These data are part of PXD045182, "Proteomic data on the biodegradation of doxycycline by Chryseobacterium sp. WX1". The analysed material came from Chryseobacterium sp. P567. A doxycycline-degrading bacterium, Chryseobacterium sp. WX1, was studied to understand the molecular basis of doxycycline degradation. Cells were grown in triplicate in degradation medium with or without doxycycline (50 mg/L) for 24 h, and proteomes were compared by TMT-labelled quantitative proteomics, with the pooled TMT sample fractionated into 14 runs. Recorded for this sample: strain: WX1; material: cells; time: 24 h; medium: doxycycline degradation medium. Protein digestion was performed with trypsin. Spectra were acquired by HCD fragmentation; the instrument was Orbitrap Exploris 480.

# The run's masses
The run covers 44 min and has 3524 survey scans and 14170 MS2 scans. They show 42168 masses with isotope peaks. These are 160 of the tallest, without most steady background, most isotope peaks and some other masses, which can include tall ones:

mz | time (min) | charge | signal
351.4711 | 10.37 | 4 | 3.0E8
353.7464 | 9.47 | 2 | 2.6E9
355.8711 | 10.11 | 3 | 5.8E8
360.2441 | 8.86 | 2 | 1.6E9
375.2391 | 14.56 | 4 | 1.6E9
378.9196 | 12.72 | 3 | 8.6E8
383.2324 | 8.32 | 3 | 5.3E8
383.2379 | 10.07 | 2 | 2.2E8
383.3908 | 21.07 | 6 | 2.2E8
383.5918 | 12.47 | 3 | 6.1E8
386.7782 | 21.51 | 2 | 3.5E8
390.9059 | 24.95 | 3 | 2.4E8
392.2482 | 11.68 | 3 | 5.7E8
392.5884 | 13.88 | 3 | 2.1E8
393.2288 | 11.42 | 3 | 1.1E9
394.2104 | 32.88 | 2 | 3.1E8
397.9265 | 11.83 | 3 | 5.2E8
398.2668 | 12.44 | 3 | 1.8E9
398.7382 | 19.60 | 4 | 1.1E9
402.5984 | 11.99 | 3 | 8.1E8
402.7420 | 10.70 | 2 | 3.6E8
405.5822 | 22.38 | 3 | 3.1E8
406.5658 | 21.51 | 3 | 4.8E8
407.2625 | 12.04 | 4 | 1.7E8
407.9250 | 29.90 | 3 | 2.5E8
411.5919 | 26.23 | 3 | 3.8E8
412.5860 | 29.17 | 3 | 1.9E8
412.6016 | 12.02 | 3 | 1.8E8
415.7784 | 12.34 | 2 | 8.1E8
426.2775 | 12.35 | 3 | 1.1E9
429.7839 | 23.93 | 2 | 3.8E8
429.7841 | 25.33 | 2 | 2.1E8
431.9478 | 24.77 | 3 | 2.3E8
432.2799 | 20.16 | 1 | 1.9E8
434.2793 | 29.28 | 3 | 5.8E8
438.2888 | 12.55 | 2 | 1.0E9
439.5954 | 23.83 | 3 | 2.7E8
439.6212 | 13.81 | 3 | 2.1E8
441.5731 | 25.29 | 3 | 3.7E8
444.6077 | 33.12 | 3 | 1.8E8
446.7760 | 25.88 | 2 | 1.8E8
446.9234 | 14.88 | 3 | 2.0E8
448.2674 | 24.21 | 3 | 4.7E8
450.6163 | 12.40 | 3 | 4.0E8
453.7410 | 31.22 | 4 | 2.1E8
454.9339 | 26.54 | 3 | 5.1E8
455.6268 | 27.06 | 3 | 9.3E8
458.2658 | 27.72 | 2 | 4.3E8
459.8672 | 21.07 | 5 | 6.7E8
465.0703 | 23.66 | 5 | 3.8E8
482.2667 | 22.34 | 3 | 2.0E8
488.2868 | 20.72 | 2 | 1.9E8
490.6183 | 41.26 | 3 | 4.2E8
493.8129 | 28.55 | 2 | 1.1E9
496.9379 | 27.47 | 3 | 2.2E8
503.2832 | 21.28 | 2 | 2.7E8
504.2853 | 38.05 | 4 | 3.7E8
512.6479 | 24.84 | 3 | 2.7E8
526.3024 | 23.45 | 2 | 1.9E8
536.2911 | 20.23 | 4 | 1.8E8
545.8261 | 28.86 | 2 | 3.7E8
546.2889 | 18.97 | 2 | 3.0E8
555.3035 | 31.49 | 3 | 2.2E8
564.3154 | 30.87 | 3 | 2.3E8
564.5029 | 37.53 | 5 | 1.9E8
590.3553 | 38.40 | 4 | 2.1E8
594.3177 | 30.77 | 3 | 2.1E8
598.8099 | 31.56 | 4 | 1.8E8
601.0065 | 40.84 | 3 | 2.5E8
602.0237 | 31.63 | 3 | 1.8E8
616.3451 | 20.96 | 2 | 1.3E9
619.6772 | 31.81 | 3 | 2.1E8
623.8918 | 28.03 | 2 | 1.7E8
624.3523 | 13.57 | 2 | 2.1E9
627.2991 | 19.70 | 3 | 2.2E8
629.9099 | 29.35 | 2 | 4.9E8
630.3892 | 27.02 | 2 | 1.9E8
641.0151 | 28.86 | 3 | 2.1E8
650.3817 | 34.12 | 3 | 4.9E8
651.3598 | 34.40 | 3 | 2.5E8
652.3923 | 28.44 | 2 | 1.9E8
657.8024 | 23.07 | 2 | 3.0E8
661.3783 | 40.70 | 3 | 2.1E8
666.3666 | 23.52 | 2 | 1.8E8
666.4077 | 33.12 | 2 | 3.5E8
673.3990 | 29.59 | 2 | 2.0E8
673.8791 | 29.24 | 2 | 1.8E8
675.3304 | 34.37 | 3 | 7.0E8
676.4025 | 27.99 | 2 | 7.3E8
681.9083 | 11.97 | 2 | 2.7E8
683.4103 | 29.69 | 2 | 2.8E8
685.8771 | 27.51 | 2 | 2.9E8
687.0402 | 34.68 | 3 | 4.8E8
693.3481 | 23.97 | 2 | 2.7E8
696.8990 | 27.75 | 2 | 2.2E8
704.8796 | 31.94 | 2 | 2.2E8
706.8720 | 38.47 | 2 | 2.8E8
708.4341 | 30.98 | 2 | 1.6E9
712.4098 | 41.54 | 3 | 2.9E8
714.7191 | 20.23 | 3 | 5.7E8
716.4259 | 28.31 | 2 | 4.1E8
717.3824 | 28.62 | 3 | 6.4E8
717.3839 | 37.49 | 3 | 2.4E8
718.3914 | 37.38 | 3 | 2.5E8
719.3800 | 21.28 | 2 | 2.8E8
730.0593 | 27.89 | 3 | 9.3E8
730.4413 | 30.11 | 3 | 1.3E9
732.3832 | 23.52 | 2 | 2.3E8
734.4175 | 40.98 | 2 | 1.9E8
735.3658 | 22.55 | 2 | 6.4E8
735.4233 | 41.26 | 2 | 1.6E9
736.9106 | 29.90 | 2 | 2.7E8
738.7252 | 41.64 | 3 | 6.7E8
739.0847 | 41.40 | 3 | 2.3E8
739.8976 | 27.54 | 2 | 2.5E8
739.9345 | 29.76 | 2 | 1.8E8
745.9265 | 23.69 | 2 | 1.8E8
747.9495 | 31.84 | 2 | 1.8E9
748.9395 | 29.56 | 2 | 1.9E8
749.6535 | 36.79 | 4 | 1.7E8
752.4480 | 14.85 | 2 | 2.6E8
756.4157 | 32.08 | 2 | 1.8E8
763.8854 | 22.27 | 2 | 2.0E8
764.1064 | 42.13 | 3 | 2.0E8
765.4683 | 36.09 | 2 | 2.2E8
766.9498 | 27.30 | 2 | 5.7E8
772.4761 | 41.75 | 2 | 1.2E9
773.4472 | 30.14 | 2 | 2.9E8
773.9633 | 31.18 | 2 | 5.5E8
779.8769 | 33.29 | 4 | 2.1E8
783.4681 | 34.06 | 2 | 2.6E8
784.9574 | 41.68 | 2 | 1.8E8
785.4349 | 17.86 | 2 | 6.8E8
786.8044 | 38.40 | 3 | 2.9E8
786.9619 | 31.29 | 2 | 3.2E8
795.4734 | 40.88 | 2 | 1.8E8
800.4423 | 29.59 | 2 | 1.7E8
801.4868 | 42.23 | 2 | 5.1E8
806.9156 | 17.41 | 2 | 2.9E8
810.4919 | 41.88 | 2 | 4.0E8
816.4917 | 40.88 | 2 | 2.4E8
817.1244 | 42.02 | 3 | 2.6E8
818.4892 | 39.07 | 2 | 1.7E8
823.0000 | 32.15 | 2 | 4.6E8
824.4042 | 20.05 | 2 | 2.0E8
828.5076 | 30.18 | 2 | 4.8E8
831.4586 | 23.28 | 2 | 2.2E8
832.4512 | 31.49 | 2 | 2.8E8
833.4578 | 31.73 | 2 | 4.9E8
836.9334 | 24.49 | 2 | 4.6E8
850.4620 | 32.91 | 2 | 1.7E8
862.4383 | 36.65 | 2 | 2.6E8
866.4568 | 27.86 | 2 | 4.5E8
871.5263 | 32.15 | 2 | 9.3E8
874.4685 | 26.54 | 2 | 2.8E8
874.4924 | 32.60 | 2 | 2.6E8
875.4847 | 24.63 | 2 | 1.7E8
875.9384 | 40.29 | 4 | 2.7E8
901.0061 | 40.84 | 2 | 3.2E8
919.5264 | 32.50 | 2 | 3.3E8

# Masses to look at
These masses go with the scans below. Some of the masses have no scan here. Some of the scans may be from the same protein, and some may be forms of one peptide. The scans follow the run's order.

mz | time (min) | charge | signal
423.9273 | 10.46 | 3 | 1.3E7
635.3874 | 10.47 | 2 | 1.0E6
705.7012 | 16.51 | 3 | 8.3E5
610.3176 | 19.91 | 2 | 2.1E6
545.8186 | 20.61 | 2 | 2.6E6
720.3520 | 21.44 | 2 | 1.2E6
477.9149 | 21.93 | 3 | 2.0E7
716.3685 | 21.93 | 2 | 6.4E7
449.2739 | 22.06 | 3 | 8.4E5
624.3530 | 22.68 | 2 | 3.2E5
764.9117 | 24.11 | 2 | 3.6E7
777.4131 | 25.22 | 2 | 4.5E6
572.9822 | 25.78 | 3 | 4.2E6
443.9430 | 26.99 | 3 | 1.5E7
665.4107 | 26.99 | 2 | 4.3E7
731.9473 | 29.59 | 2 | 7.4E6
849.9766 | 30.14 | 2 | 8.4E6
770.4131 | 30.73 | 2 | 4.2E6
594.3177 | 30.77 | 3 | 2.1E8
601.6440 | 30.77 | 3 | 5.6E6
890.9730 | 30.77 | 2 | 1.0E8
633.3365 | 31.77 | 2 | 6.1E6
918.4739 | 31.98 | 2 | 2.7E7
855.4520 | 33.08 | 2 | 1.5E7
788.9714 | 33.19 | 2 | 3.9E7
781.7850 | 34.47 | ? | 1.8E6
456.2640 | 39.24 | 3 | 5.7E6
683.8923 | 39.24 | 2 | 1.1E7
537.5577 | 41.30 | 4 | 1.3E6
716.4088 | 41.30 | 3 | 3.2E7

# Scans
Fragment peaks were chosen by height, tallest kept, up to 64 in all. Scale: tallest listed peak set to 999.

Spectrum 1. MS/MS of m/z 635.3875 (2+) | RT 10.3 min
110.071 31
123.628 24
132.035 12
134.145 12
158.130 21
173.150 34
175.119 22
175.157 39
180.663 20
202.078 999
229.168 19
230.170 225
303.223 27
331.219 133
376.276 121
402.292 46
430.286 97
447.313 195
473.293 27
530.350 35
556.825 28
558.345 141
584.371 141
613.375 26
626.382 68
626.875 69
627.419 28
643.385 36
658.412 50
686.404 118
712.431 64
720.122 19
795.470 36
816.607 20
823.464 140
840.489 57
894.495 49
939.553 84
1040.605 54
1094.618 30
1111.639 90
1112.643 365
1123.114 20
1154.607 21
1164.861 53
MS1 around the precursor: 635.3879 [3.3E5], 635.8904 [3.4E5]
Annotation: 230.170 = cleaved tag, 447.313 = y(2), 558.345 = b(3), 584.371 = y(3), 823.464 = b(5), 331.219 = b(1), 376.276 = y(1), 686.404 = b(4), 430.286 = b(2), 939.553 = y(6), 626.875 = prec-NH3^2, 626.382 = prec-H2O^2, 712.431 = y(4), 840.489 = y(5), 658.412 = a(4), 894.495 = b(6), 402.292 = a(2), 795.470 = a(5), 530.350 = a(3), 110.071 = immonium H, 303.223 = a(1)
Top candidate: [+229.1629]-TVQQHAK[+229.1629]
Estimated probability: 99%
Not ruled out: none close
Protein: Ribulose-phosphate 3-epimerase (rpe, A0A1Z3VZC5, Chryseobacterium indologenes)

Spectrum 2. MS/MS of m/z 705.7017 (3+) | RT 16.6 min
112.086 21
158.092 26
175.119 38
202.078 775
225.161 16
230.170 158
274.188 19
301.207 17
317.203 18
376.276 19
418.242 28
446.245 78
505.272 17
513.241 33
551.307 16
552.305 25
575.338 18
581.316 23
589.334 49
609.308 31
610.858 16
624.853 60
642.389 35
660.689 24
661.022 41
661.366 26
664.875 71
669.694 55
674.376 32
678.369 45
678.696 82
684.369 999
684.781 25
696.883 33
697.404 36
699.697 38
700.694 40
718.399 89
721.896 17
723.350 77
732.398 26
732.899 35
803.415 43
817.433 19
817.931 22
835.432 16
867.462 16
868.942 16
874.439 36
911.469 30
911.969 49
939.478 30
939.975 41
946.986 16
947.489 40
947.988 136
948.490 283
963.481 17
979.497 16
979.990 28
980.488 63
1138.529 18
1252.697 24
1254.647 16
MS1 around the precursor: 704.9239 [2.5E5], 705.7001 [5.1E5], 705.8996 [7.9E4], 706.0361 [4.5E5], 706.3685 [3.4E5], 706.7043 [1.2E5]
Annotation: 684.369 = prec-CH4SO^3, 230.170 = cleaved tag, 446.245 = b(2), 723.350 = b(4), 664.875 = y(11)-CH4SO^2, 624.853 = b(7)^2, 589.334 = b(6)^2, 175.119 = y(1), 699.697 = prec-H2O^3, 874.439 = y(9)-CH4SO, 732.899 = b(9)^2 isotope, 696.883 = y(11)^2, 609.308 = b(3), 418.242 = y(4), 158.092 = y(1)-NH3, 732.398 = b(9)^2, 581.316 = a(3), 112.086 = immonium R-NH3, 317.203 = b(1), 505.272 = y(5), 835.432 = y(13)^2
Top candidate: [+229.1629]-SEYNPK[+229.1629]ATNM[+15.9949]SVSGR
Estimated probability: 90%
Not ruled out: none close
Protein: OmpA-like domain-containing protein (EU348_01860, A0A411DI26, Chryseobacterium indologenes)

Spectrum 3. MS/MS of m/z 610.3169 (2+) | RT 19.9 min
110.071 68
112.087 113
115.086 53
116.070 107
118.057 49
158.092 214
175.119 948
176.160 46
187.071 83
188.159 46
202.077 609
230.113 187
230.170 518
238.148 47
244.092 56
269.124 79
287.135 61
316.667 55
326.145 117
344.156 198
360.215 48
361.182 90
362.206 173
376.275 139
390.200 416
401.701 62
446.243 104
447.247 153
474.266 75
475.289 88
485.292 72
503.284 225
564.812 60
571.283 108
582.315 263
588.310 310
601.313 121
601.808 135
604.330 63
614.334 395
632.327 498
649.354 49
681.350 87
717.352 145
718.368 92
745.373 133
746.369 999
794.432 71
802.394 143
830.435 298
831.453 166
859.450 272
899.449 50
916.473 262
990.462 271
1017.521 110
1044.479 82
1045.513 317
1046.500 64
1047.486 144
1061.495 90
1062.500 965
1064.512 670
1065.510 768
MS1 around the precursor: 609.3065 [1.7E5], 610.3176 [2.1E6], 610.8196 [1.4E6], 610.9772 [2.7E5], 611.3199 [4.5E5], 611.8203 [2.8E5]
Annotation: 746.369 = b(4), 175.119 = y(1), 230.170 = cleaved tag, 632.327 = b(3), 390.200 = b(1), 1045.513 = b(7), 588.310 = y(5), 830.435 = y(7), 859.450 = b(5), 916.473 = b(6), 503.284 = b(2), 158.092 = y(1)-NH3, 344.156 = y(3)-NH3, 362.206 = a(1), 831.453 = a(5), 717.352 = y(6), 601.808 = prec-NH3^2, 601.313 = prec-H2O^2, 112.087 = immonium R-NH3, 1017.521 = a(7), 571.283 = y(5)-NH3, 361.182 = y(3), 475.289 = a(2), 187.071 = GE internal, 474.266 = y(4), 604.330 = a(3), 287.135 = y(2)-NH3, 244.092 = EN internal, 899.449 = b(6)-NH3
Top candidate: [+229.1629]-C[+57.0215]IENIGER
Estimated probability: 99%
Not ruled out: none close
Protein: OmpA-like domain-containing protein (EU348_01860, A0A411DI26, Chryseobacterium indologenes)

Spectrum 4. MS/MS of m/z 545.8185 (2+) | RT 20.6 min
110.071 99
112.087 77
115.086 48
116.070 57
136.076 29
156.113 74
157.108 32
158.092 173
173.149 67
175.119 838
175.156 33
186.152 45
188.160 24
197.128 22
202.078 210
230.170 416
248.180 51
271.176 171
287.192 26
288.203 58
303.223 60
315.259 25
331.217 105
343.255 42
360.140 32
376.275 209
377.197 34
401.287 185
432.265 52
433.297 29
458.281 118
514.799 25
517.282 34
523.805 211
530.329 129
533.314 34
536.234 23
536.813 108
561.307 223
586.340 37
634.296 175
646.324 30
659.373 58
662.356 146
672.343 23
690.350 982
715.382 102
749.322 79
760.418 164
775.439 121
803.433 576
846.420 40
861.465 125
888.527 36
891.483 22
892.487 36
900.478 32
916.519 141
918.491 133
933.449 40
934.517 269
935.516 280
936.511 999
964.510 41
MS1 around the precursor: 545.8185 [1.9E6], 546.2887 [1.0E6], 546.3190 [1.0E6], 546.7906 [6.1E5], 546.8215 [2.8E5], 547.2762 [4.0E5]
Annotation: 690.350 = b(4), 175.119 = y(1), 803.433 = b(5), 230.170 = cleaved tag, 561.307 = b(3), 401.287 = y(3), 158.092 = y(1)-NH3, 271.176 = y(2)-NH3, 760.418 = y(6), 662.356 = a(4), 916.519 = b(6), 530.329 = y(4), 775.439 = a(5), 536.813 = prec-H2O^2, 331.217 = b(1), 112.087 = immonium R-NH3, 303.223 = a(1), 288.203 = y(2), 659.373 = y(5), 432.265 = b(2), 888.527 = a(6), 533.314 = a(3), 360.140 = TEE internal, 157.108 = y(1)-H2O, 672.343 = b(4)-H2O
Top candidate: [+229.1629]-TTEEILR
Estimated probability: 99%
Not ruled out: none close
Protein: Toxic anion resistance protein (EU348_14695, A0A411DU48, Chryseobacterium indologenes)

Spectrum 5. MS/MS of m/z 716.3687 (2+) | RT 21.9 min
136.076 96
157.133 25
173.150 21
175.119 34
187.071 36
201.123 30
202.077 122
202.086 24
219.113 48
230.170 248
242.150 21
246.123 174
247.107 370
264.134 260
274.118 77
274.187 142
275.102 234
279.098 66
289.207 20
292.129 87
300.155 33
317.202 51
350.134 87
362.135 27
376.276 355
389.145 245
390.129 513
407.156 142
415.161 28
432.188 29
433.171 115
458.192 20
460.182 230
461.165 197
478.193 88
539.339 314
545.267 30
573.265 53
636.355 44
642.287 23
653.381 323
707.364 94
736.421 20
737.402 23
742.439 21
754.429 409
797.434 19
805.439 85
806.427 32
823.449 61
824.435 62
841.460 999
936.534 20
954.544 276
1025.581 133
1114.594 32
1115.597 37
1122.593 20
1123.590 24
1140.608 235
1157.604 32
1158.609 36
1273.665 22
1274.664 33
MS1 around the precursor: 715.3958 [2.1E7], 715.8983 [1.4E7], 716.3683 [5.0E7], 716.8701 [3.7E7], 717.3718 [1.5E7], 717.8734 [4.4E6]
Annotation: 841.460 = y(5), 390.129 = b(3)-NH3, 754.429 = y(4), 376.276 = y(1), 653.381 = y(3), 539.339 = y(2), 954.544 = y(6), 264.134 = a(2), 230.170 = cleaved tag, 389.145 = b(3)-H2O, 1140.608 = y(8), 275.102 = b(2)-NH3, 460.182 = b(4)-H2O, 461.165 = b(4)-NH3, 407.156 = b(3), 1025.581 = y(7), 136.076 = immonium Y, 707.364 = prec-H2O^2, 478.193 = b(4), 350.134 = YDA internal, 292.129 = b(2), 274.118 = b(2)-H2O, 279.098 = YD internal, 824.435 = y(5)-NH3, 823.449 = y(5)-H2O, 573.265 = b(5)-H2O, 636.355 = y(3)-NH3, 187.071 = DA internal, 300.155 = DAL internal, 201.123 = LS internal, 1123.590 = y(8)-NH3, 737.402 = y(4)-NH3, 736.421 = y(4)-H2O, 936.534 = y(6)-H2O, 1122.593 = y(8)-H2O
Top candidate: QYDALSTNYK[+229.1629]
Estimated probability: 99%
Not ruled out: none close
Protein: OmpA-like domain-containing protein (EU348_01860, A0A411DI26, Chryseobacterium indologenes)

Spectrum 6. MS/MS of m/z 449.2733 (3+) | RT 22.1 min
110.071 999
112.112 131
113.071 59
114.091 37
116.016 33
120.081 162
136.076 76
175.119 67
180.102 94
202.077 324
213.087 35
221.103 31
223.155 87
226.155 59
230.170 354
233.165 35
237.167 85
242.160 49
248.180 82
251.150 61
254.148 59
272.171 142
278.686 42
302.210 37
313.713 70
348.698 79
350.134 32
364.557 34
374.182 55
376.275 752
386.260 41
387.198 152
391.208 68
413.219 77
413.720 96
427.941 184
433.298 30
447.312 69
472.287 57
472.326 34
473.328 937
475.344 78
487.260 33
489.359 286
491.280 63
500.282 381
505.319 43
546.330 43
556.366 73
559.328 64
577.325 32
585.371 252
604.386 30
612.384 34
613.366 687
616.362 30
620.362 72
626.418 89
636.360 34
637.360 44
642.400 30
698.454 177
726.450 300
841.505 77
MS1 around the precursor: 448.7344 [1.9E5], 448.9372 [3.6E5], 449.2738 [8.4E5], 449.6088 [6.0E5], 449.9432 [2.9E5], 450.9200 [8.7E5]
Annotation: 473.328 = y(2), 376.275 = y(1), 613.366 = b(5), 500.282 = b(4), 230.170 = cleaved tag, 726.450 = b(6), 585.371 = a(5), 427.941 = prec-CH4SO^3, 698.454 = a(6), 387.198 = b(3), 237.167 = y(2)^2, 556.366 = y(3)-CH4SO, 620.362 = y(3), 472.287 = a(4)
Top candidate: RTEIIIM[+15.9949]PK[+229.1629]
Estimated probability: 99%
Not ruled out: none close
Protein: OmpA-like domain-containing protein (EU348_01860, A0A411DI26, Chryseobacterium indologenes)

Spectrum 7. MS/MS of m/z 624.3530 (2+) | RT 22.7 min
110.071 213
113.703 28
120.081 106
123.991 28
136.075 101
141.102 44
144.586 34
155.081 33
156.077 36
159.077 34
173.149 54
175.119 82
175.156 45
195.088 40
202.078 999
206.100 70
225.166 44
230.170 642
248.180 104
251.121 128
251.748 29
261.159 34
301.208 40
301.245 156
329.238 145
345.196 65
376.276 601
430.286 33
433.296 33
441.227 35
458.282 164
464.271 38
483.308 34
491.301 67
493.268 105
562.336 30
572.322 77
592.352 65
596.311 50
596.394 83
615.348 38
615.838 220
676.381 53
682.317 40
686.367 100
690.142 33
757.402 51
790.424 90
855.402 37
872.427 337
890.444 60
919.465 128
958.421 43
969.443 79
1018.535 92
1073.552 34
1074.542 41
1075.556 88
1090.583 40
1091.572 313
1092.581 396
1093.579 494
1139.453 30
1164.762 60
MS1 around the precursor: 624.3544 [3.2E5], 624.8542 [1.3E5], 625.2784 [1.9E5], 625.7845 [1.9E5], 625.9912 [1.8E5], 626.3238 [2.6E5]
Annotation: 230.170 = cleaved tag, 376.276 = y(1), 872.427 = b(6), 615.838 = prec-NH3^2, 458.282 = b(2), 301.245 = a(1), 329.238 = b(1), 919.465 = y(6), 790.424 = y(5), 572.322 = b(3), 676.381 = y(4), 615.348 = prec-H2O^2, 855.402 = b(6)-NH3, 430.286 = a(2), 433.296 = y(2)
Top candidate: [+229.1629]-VENENGK[+229.1629]
Estimated probability: 35%
Not ruled out: [+229.1629]-DINNEGK[+229.1629] (25%); another sequence or form (40%)

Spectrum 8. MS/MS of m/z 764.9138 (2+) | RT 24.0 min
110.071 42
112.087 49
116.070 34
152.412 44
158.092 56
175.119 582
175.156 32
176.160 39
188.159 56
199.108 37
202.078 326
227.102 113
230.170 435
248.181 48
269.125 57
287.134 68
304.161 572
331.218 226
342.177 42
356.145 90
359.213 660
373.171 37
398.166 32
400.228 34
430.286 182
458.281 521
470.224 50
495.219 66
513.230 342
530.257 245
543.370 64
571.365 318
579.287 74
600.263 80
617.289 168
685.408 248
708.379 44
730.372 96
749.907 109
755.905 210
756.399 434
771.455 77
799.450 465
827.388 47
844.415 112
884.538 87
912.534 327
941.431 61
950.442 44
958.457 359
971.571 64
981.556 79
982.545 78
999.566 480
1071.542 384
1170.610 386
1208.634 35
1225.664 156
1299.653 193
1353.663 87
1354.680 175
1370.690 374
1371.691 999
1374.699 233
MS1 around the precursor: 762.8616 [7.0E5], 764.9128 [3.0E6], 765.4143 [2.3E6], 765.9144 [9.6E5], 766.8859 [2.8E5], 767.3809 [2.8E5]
Annotation: 359.213 = b(1), 175.119 = y(1), 304.161 = y(2), 458.281 = b(2), 999.566 = b(7), 799.450 = b(5), 230.170 = cleaved tag, 756.399 = prec-NH3^2, 1170.610 = y(10), 1071.542 = y(9), 958.457 = y(8), 513.230 = y(4)-NH3, 912.534 = b(6), 571.365 = b(3), 685.408 = b(4), 530.257 = y(4), 331.218 = a(1), 755.905 = prec-H2O^2, 430.286 = a(2), 617.289 = y(5), 1225.664 = b(9), 227.102 = PE internal, 844.415 = y(7), 730.372 = y(6), 356.145 = PEE internal, 884.538 = a(6), 600.263 = y(5)-NH3, 981.556 = b(7)-H2O, 982.545 = b(7)-NH3, 771.455 = a(5), 287.134 = y(2)-NH3, 971.571 = a(7), 543.370 = a(3), 941.431 = y(8)-NH3, 158.092 = y(1)-NH3, 112.087 = immonium R-NH3, 827.388 = y(7)-NH3, 342.177 = INN internal, 199.108 = PE-CO internal, 1208.634 = b(9)-NH3
Top candidate: [+229.1629]-EVINNLSPEER
Estimated probability: 99%
Not ruled out: none close
Protein: Periplasmic heavy metal sensor (EU348_19230, A0A411DS53, Chryseobacterium indologenes)

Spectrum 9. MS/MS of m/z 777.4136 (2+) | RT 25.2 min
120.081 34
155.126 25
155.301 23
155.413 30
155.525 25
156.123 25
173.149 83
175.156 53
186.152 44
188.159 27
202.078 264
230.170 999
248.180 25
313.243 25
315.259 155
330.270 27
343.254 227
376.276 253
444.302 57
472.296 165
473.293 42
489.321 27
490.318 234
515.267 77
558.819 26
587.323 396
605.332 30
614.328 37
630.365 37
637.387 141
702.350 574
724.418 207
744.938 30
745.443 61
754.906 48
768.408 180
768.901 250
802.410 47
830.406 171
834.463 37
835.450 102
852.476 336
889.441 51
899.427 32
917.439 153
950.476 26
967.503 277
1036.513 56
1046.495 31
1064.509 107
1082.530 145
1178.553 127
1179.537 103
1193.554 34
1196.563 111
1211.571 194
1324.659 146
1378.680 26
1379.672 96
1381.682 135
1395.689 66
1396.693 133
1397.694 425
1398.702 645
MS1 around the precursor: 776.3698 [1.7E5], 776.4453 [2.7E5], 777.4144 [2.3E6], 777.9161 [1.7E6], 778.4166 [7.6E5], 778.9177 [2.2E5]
Annotation: 230.170 = cleaved tag, 702.350 = b(4), 587.323 = b(3), 852.476 = y(5), 967.503 = y(6), 376.276 = y(1), 768.901 = prec-NH3^2, 490.318 = y(2), 343.254 = b(1), 724.418 = y(4), 1211.571 = y(8), 768.408 = prec-H2O^2, 830.406 = b(5), 472.296 = b(2), 315.259 = a(1), 917.439 = b(6), 1082.530 = y(7), 637.387 = y(3), 1178.553 = b(8), 1064.509 = b(7), 835.450 = y(5)-NH3, 444.302 = a(2), 1036.513 = a(7), 889.441 = a(6), 802.410 = a(5), 473.293 = y(2)-NH3, 834.463 = y(5)-H2O, 120.081 = immonium F, 1193.554 = y(8)-H2O, 899.427 = b(6)-H2O, 1046.495 = b(7)-H2O, 950.476 = y(6)-NH3
Top candidate: [+229.1629]-LEDDQSFNK[+229.1629]
Estimated probability: 99%
Not ruled out: none close
Protein: Uncharacterized protein (EU348_09870, A0A411DM77, Chryseobacterium indologenes)

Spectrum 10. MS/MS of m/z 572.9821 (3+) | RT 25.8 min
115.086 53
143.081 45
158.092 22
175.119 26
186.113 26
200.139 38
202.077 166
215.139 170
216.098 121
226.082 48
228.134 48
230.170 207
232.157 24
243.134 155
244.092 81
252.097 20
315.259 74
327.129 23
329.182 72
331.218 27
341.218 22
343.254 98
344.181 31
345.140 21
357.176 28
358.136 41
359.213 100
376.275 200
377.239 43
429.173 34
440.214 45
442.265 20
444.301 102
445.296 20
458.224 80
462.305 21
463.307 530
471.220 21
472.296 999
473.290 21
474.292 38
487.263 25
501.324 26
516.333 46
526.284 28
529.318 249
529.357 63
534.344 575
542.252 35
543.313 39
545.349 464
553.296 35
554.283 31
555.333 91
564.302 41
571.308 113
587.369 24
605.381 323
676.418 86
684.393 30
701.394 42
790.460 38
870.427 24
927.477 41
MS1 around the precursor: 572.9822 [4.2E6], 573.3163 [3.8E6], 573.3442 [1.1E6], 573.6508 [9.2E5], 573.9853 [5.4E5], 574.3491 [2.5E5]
Annotation: 534.344 = y(3), 463.307 = y(2), 605.381 = y(4), 230.170 = cleaved tag, 376.275 = y(1), 215.139 = a(2), 243.134 = b(2), 216.098 = TN internal, 571.308 = b(5), 676.418 = y(5), 244.092 = NE internal, 458.224 = b(4), 329.182 = TNI internal, 115.086 = AA-CO internal, 226.082 = NE-H2O internal, 228.134 = NI internal, 516.333 = y(3)-H2O, 143.081 = AA internal, 440.214 = b(4)-H2O, 358.136 = NEN internal, 927.477 = b(8), 543.313 = a(5), 200.139 = NI-CO internal, 790.460 = y(6), 553.296 = b(5)-H2O, 429.173 = NENA internal, 344.181 = b(3), 554.283 = b(5)-NH3, 684.393 = b(6), 357.176 = LNE internal, 232.157 = y(2)^2, 587.369 = y(4)-H2O, 327.129 = ETN-H2O internal, 341.218 = NIL internal, 471.220 = LNEN internal, 345.140 = ETN internal, 445.296 = y(2)-H2O, 442.265 = TNIL internal
Top candidate: LETNILNENAAASK[+229.1629]
Estimated probability: 99%
Not ruled out: none close
Protein: a variant or close relative of Efflux RND transporter periplasmic adaptor subunit (EU348_22140, A0A411DTL4, Chryseobacterium indologenes)

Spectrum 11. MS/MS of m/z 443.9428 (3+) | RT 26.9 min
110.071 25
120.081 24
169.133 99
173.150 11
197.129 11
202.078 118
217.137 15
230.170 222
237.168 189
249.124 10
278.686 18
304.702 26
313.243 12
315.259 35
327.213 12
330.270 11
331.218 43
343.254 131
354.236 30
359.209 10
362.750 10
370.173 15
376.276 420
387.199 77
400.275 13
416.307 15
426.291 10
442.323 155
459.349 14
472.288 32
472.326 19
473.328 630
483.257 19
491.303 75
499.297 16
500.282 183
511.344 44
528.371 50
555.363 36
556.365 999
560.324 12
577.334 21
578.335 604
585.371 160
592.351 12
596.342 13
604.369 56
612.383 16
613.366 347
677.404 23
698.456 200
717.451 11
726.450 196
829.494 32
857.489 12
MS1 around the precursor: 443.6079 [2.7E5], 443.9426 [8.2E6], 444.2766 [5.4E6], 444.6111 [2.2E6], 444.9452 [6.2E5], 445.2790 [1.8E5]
Against scan 6, this peptide measures about 15.99 Da lighter. The peaks in common include scan 6's b(3), b(4), b(5), b(6), y(1), y(2) and y(2)^2. Shifted by that mass: scan 6's y(3) to 604.369.
Annotation: 473.328 = y(2), 376.276 = y(1), 613.366 = b(5), 230.170 = cleaved tag, 698.456 = a(6), 726.450 = b(6), 237.168 = y(2)^2, 500.282 = b(4), 585.371 = a(5), 387.199 = b(3), 604.369 = y(3), 829.494 = a(7), 472.288 = a(4), 483.257 = b(4)-NH3, 370.173 = b(3)-NH3, 596.342 = b(5)-NH3, 857.489 = b(7), 717.451 = y(4)
Top candidate: RTEIIIMPK[+229.1629]
Estimated probability: 99%
Not ruled out: none close
Protein: OmpA-like domain-containing protein (EU348_01860, A0A411DI26, Chryseobacterium indologenes)

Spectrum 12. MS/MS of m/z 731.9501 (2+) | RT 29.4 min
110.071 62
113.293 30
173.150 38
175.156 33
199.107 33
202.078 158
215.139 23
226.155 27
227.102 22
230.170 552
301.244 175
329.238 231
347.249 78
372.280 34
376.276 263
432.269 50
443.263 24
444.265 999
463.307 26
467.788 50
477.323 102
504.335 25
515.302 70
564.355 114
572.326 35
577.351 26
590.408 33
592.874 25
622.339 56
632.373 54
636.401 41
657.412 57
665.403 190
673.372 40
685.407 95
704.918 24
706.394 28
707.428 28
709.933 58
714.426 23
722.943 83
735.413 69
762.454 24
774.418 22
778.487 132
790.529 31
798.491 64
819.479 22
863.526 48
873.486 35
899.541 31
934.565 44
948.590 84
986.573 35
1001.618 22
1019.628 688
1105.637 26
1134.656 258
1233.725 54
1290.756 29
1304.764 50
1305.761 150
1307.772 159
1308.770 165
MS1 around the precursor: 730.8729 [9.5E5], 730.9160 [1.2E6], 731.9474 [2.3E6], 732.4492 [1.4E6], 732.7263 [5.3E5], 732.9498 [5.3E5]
Annotation: 444.265 = b(2), 1019.628 = y(8), 230.170 = cleaved tag, 376.276 = y(1), 1134.656 = y(9), 329.238 = b(1), 665.403 = y(4), 301.244 = a(1), 778.487 = y(5), 564.355 = y(3), 477.323 = y(2), 685.407 = b(5), 948.590 = y(7), 722.943 = prec-H2O^2, 515.302 = b(3), 798.491 = b(6), 657.412 = a(5), 572.326 = b(4), 986.573 = b(8), 899.541 = b(7), 215.139 = IT internal, 1001.618 = y(8)-H2O
Top candidate: [+229.1629]-VN[+0.9840]AGIITSTK[+229.1629]
Estimated probability: 99%
Not ruled out: none close
Protein: Toxic anion resistance protein (EU348_14695, A0A411DU48, Chryseobacterium indologenes)

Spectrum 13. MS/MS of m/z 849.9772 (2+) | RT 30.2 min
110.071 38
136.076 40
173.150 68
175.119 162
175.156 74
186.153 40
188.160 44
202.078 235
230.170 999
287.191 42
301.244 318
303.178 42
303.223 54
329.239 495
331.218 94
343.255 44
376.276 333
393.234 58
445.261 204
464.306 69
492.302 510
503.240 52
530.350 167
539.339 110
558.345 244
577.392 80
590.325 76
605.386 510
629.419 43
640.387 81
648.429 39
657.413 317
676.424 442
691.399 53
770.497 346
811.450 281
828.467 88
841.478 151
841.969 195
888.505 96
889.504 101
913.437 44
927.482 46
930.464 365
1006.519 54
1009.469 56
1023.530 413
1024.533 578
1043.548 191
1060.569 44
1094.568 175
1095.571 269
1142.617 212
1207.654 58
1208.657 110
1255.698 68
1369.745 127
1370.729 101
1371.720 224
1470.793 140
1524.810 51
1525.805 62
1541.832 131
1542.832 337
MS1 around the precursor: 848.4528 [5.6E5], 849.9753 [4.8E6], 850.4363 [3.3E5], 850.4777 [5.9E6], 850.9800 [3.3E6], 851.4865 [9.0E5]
Annotation: 230.170 = cleaved tag, 492.302 = b(2), 605.386 = b(3), 329.239 = b(1), 676.424 = b(4), 1023.530 = y(7), 376.276 = y(1), 301.244 = a(1), 811.450 = y(5), 1094.568 = y(8), 539.339 = y(2), 889.504 = b(6) isotope, 888.505 = b(6), 640.387 = y(3), 577.392 = a(3), 464.306 = a(2), 1207.654 = y(9), 136.076 = immonium Y, 648.429 = a(4)
Top candidate: [+229.1629]-VYLAPDGNTYK[+229.1629]
Estimated probability: 98%
Not ruled out: none close
Protein: Uncharacterized protein (EU348_09870, A0A411DM77, Chryseobacterium indologenes)

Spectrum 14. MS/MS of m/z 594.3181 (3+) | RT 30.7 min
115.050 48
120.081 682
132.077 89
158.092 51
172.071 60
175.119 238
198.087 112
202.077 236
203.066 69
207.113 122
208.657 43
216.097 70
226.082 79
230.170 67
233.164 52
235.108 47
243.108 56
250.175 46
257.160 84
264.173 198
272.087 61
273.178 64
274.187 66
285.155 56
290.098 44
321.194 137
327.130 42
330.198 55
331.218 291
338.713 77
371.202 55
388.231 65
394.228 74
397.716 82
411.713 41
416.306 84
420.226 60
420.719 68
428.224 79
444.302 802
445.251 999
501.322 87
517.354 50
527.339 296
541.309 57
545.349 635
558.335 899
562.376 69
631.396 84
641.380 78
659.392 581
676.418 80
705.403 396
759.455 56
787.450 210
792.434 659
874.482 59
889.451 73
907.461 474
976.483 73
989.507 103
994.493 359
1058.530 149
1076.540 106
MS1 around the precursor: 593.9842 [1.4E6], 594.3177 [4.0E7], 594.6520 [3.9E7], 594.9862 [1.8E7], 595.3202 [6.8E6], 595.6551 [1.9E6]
Annotation: 445.251 = y(4), 558.335 = y(5), 444.302 = b(2), 120.081 = immonium F, 792.434 = y(7), 545.349 = b(3), 659.392 = b(4), 907.461 = y(8), 705.403 = y(6), 994.493 = y(9), 527.339 = b(3)-H2O, 331.218 = b(1), 175.119 = y(1), 787.450 = b(5), 1058.530 = b(8)-H2O, 207.113 = SF-CO internal, 198.087 = TN-H2O internal, 1076.540 = b(8), 989.507 = b(7), 416.306 = a(2), 631.396 = a(4), 257.160 = y(2)-NH3, 428.224 = y(4)-NH3, 641.380 = b(4)-H2O, 976.483 = y(9)-H2O, 889.451 = y(8)-H2O, 216.097 = TN internal, 203.066 = SD internal, 230.170 = cleaved tag, 274.187 = y(2), 388.231 = y(3), 272.087 = SDS-H2O internal, 172.071 = GN internal, 874.482 = b(6), 541.309 = y(5)-NH3, 243.108 = NQ internal, 285.155 = LGN internal, 759.455 = a(5), 371.202 = y(3)-NH3, 158.092 = y(1)-NH3, 517.354 = a(3), 235.108 = SF internal, 290.098 = SDS internal
Top candidate: [+229.1629]-TLTNQSDSFLGNVR
Estimated probability: 99%
Not ruled out: none close
Protein: Toxic anion resistance protein (EU348_14695, A0A411DU48, Chryseobacterium indologenes)

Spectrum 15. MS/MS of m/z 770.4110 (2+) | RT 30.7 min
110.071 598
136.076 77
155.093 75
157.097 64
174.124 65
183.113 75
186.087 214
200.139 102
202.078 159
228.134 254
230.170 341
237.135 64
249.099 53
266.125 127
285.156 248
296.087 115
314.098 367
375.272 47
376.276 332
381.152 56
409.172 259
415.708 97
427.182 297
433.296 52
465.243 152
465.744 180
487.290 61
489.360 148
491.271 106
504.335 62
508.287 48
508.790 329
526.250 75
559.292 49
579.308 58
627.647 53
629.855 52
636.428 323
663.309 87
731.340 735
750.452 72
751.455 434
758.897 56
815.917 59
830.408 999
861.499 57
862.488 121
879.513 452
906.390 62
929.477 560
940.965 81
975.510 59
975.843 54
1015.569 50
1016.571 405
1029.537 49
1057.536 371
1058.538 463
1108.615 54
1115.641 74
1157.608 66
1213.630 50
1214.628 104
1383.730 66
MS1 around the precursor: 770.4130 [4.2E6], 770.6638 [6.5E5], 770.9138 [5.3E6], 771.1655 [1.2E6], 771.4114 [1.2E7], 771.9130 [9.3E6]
Annotation: -
Top candidate: not identified

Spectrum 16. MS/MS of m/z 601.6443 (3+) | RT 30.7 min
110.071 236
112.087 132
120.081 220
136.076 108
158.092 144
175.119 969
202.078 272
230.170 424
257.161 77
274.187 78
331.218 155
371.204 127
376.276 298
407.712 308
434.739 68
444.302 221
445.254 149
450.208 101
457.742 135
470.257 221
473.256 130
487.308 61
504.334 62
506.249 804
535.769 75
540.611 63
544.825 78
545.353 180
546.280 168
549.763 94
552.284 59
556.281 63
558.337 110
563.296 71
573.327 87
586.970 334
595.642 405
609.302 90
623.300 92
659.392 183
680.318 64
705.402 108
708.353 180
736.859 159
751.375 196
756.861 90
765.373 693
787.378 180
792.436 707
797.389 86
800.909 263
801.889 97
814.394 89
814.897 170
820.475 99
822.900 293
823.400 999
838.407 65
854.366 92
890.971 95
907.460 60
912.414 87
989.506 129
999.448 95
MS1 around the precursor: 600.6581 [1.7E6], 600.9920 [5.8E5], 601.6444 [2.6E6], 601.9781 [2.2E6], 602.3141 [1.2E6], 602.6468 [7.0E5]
Relative to scan 14, this peptide measures about 21.98 Da heavier. Shared peaks include scan 14's b(3), b(4), y(1), y(2), y(4), y(5), y(6) and y(7).
Annotation: 175.119 = y(1), 792.436 = y(7), 230.170 = cleaved tag, 595.642 = prec-H2O^3, 444.302 = b(2), 120.081 = immonium F, 659.392 = b(4), 545.353 = b(3), 736.859 = y(13)^2, 331.218 = b(1), 445.254 = y(4), 158.092 = y(1)-NH3, 112.087 = immonium R-NH3, 371.204 = y(3)-NH3, 558.337 = y(5), 705.402 = y(6), 999.448 = y(9)-NH3, 912.414 = y(8)-NH3, 274.187 = y(2), 257.161 = y(2)-NH3, 680.318 = y(12)^2
Top candidate: [+229.1629]-TLTNQSDSFLGNVR with a sodium ion in place of a proton (+21.982 Da) (unlocalised)
Estimated probability: 90%
Not ruled out: none close
Protein: Toxic anion resistance protein (EU348_14695, A0A411DU48, Chryseobacterium indologenes)

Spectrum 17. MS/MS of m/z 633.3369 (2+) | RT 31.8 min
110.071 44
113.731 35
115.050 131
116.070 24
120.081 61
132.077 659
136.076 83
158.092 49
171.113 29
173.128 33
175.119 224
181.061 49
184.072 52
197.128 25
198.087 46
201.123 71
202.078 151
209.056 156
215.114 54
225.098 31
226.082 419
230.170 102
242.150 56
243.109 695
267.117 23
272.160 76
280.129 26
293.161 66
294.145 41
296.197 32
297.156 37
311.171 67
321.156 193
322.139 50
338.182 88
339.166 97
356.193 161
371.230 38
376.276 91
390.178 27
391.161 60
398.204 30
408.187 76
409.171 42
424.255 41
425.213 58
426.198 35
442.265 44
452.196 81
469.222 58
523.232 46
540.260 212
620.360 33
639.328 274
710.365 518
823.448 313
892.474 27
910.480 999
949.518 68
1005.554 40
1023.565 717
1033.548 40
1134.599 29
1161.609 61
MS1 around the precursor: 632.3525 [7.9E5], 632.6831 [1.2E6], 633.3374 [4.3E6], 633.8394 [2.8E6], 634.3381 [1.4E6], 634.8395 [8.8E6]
Annotation: 910.480 = y(8), 1023.565 = y(9), 243.109 = b(2), 710.365 = y(6), 226.082 = b(2)-NH3, 823.448 = y(7), 639.328 = y(5), 175.119 = y(1), 540.260 = y(4), 321.156 = y(2)-NH3, 356.193 = b(3), 339.166 = b(3)-NH3, 338.182 = y(2), 136.076 = immonium Y, 452.196 = y(3)-NH3, 272.160 = SLA internal, 201.123 = LS internal, 425.213 = b(4)-H2O, 469.222 = y(3), 242.150 = QL internal, 215.114 = a(2), 158.092 = y(1)-NH3, 523.232 = y(4)-NH3, 442.265 = QLSL internal, 1005.554 = y(9)-H2O, 371.230 = SLAV internal, 426.198 = b(4)-NH3, 173.128 = LS-CO internal, 225.098 = b(2)-H2O, 1134.599 = y(10)-NH3, 171.113 = AV internal, 892.474 = y(8)-H2O
Top candidate: NQLSLAVAMYR
Estimated probability: 99%
Not ruled out: none close
Protein: Toxic anion resistance protein (EU348_14695, A0A411DU48, Chryseobacterium indologenes)

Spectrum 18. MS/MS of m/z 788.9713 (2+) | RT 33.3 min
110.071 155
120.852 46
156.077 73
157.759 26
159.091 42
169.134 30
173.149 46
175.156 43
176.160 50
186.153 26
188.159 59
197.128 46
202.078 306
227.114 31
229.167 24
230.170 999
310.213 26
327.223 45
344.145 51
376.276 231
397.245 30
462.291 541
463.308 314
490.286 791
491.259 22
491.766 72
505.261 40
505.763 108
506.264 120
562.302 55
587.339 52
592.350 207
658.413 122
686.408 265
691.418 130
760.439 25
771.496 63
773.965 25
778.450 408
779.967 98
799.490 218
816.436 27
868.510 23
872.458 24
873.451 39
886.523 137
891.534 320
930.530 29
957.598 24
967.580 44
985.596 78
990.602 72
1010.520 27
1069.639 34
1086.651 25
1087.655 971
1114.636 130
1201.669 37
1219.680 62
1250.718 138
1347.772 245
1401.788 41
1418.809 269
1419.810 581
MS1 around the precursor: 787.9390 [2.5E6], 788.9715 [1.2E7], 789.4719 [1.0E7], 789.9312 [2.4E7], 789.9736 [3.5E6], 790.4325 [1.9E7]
Annotation: 230.170 = cleaved tag, 1087.655 = y(8), 490.286 = b(2), 462.291 = a(2), 778.450 = y(5), 891.534 = y(6), 463.308 = y(2), 686.408 = b(4), 376.276 = y(1), 799.490 = b(5), 592.350 = y(3), 1250.718 = y(9), 886.523 = b(6), 691.418 = y(4), 1114.636 = b(8), 658.413 = a(4), 779.967 = prec-H2O^2, 985.596 = b(7), 990.602 = y(7), 771.496 = a(5), 587.339 = b(3), 197.128 = PV internal, 327.223 = b(1), 967.580 = b(7)-H2O, 1201.669 = b(9), 1069.639 = y(8)-H2O, 397.245 = PVIS internal, 169.134 = PV-CO internal, 310.213 = PVI internal, 760.439 = y(5)-H2O, 957.598 = a(7), 868.510 = b(6)-H2O
Top candidate: [+229.1629]-PYPVISVESK[+229.1629]
Estimated probability: 99%
Not ruled out: none close
Protein: Efflux RND transporter periplasmic adaptor subunit (EU348_22140, A0A411DTL4, Chryseobacterium indologenes)

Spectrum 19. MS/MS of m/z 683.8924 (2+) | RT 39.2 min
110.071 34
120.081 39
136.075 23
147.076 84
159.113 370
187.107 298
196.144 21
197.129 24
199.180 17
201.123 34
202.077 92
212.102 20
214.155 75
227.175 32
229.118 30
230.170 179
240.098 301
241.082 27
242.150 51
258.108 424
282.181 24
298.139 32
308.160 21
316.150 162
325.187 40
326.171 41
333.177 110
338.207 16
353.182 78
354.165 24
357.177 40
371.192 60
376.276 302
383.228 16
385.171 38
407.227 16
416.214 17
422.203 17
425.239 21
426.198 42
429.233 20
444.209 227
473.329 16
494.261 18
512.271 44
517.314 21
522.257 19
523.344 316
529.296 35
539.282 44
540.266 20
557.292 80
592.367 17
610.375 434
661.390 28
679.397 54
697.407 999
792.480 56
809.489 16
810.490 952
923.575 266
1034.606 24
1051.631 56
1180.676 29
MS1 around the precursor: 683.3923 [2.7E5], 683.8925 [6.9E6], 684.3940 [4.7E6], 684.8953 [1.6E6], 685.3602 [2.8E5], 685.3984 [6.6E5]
Annotation: 697.407 = y(4), 810.490 = y(5), 610.375 = y(3), 258.108 = EQ internal, 159.113 = a(2), 523.344 = y(2), 376.276 = y(1), 240.098 = EQ-H2O internal, 187.107 = b(2), 923.575 = y(6), 444.209 = b(4), 230.170 = cleaved tag, 316.150 = b(3), 557.292 = b(5), 353.182 = EQI-H2O internal, 214.155 = QI-CO internal, 371.192 = EQI internal, 1051.631 = y(7), 792.480 = y(5)-H2O, 679.397 = y(4)-H2O, 242.150 = QI internal, 539.282 = b(5)-H2O, 426.198 = b(4)-H2O, 357.177 = VEQ internal, 120.081 = immonium F, 529.296 = a(5), 201.123 = LS internal, 227.175 = IL internal, 298.139 = b(3)-H2O, 229.118 = VE internal, 1180.676 = y(8), 1034.606 = y(7)-NH3, 517.314 = y(7)-H2O^2, 540.266 = b(5)-NH3, 592.367 = y(3)-H2O, 416.214 = a(4), 199.180 = IL-CO internal
Top candidate: SVEQILSSFK[+229.1629]
Estimated probability: 99%
Not ruled out: none close
Protein: DNA starvation/stationary phase protection protein (EG352_17110, A0A1Z3W7A2, Chryseobacterium indologenes)

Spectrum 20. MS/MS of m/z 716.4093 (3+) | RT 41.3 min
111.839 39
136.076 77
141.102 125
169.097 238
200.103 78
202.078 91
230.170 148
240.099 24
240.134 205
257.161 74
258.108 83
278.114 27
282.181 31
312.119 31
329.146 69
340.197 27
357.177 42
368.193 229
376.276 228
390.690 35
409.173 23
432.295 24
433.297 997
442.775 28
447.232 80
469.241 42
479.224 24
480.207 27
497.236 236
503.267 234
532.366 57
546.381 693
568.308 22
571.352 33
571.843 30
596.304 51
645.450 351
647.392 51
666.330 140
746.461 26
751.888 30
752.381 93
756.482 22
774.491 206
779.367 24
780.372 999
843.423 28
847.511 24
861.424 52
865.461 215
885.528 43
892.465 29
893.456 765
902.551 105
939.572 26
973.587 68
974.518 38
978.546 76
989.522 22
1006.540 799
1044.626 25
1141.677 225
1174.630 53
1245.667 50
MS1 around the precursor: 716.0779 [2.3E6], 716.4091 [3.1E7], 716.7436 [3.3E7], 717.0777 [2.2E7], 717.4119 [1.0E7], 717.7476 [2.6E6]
Annotation: 780.372 = b(5), 433.297 = y(2), 1006.540 = b(7), 893.456 = b(6), 546.381 = y(3), 645.450 = y(4), 169.097 = PA internal, 497.236 = PAAQE internal, 503.267 = b(3), 368.193 = PAAQ internal, 376.276 = y(1), 1141.677 = y(9), 865.461 = a(6), 774.491 = y(5), 240.134 = PAA internal, 230.170 = cleaved tag, 666.330 = b(4), 141.102 = PA-CO internal, 902.551 = y(6), 752.381 = a(5), 258.108 = QE internal, 200.103 = AQ internal, 136.076 = immonium Y, 978.546 = a(7), 329.146 = AQE internal, 973.587 = y(7), 1174.630 = b(9), 596.304 = PAAQEV internal, 1245.667 = b(10), 885.528 = y(6)-NH3, 357.177 = QEV internal, 282.181 = LPA internal, 442.775 = y(6)-H2O^2, 278.114 = YN internal, 1044.626 = y(8), 240.099 = QE-H2O internal, 756.482 = y(5)-H2O, 989.522 = b(7)-NH3
Top candidate: [+229.1629]-TGDYNILPAAQEVLGK[+229.1629]
Estimated probability: 99%
Not ruled out: none close
Protein: OmpA-like domain-containing protein (EU348_01860, A0A411DI26, Chryseobacterium indologenes)

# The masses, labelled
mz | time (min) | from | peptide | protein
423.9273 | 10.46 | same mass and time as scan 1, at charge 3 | [+229.1629]-TVQQHAK[+229.1629] | rpe
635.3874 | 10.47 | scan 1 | [+229.1629]-TVQQHAK[+229.1629] | rpe
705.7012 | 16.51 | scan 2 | [+229.1629]-SEYNPK[+229.1629]ATNM[+15.9949]SVSGR | OmpA-like domain-containing protein (A0A411DI26)
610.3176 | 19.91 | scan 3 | [+229.1629]-C[+57.0215]IENIGER | OmpA-like domain-containing protein (A0A411DI26)
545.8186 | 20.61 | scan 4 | [+229.1629]-TTEEILR | Toxic anion resistance protein (A0A411DU48)
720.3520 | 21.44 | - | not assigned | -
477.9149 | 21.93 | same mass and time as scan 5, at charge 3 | QYDALSTNYK[+229.1629] | OmpA-like domain-containing protein (A0A411DI26)
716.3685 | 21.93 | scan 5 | QYDALSTNYK[+229.1629] | OmpA-like domain-containing protein (A0A411DI26)
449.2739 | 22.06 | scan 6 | RTEIIIM[+15.9949]PK[+229.1629] | OmpA-like domain-containing protein (A0A411DI26)
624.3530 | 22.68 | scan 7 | [+229.1629]-VENENGK[+229.1629] (only a guess) | -
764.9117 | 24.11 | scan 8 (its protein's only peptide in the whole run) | [+229.1629]-EVINNLSPEER | Periplasmic heavy metal sensor (A0A411DS53) (rests on one peptide)
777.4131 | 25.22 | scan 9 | [+229.1629]-LEDDQSFNK[+229.1629] | Uncharacterized protein (A0A411DM77)
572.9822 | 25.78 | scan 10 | LETNILNENAAASK[+229.1629] | a variant or close relative of Efflux RND transporter periplasmic adaptor subunit (A0A411DTL4)
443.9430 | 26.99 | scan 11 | RTEIIIMPK[+229.1629] | OmpA-like domain-containing protein (A0A411DI26)
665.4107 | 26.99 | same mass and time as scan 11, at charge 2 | RTEIIIMPK[+229.1629] | OmpA-like domain-containing protein (A0A411DI26)
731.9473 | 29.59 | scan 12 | [+229.1629]-VN[+0.9840]AGIITSTK[+229.1629] | Toxic anion resistance protein (A0A411DU48)
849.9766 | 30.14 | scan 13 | [+229.1629]-VYLAPDGNTYK[+229.1629] | Uncharacterized protein (A0A411DM77)
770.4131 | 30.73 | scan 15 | not assigned | -
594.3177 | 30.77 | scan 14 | [+229.1629]-TLTNQSDSFLGNVR | Toxic anion resistance protein (A0A411DU48)
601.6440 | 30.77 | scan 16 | [+229.1629]-TLTNQSDSFLGNVR with a sodium ion in place of a proton (+21.982 Da) (unlocalised) | Toxic anion resistance protein (A0A411DU48)
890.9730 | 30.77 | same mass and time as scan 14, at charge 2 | [+229.1629]-TLTNQSDSFLGNVR | Toxic anion resistance protein (A0A411DU48)
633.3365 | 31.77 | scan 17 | NQLSLAVAMYR | Toxic anion resistance protein (A0A411DU48)
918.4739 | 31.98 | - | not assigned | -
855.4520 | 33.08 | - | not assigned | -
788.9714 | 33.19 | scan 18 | [+229.1629]-PYPVISVESK[+229.1629] | Efflux RND transporter periplasmic adaptor subunit (A0A411DTL4)
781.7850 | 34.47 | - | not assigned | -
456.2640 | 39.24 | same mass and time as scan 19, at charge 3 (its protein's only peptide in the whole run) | SVEQILSSFK[+229.1629] | DNA starvation/stationary phase protection protein (A0A1Z3W7A2) (rests on one peptide)
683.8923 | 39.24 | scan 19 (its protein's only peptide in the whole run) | SVEQILSSFK[+229.1629] | DNA starvation/stationary phase protection protein (A0A1Z3W7A2) (rests on one peptide)
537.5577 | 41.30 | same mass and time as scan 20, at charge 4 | [+229.1629]-TGDYNILPAAQEVLGK[+229.1629] | OmpA-like domain-containing protein (A0A411DI26)
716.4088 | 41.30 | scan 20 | [+229.1629]-TGDYNILPAAQEVLGK[+229.1629] | OmpA-like domain-containing protein (A0A411DI26)

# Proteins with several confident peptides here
- Scans 2, 3, 5, 6, 11 and 20: 5 peptides of OmpA-like domain-containing protein (EU348_01860, A0A411DI26, Chryseobacterium indologenes). These scans cover residues 24-33, 35-42, 156-171, 236-250 and 255-263 of its 277 residues.
- Scans 4, 12, 14, 16 and 17: 4 peptides of Toxic anion resistance protein (EU348_14695, A0A411DU48, Chryseobacterium indologenes). These scans cover residues 63-76, 145-154, 264-274 and 288-294 of its 366 residues.
- Scans 9 and 13: 2 peptides of Uncharacterized protein (EU348_09870, A0A411DM77, Chryseobacterium indologenes). These scans cover residues 31-41 and 67-75 of its 105 residues.
- Scans 10 and 18: 2 peptides of Efflux RND transporter periplasmic adaptor subunit (EU348_22140, A0A411DTL4, Chryseobacterium indologenes) or of its close relatives.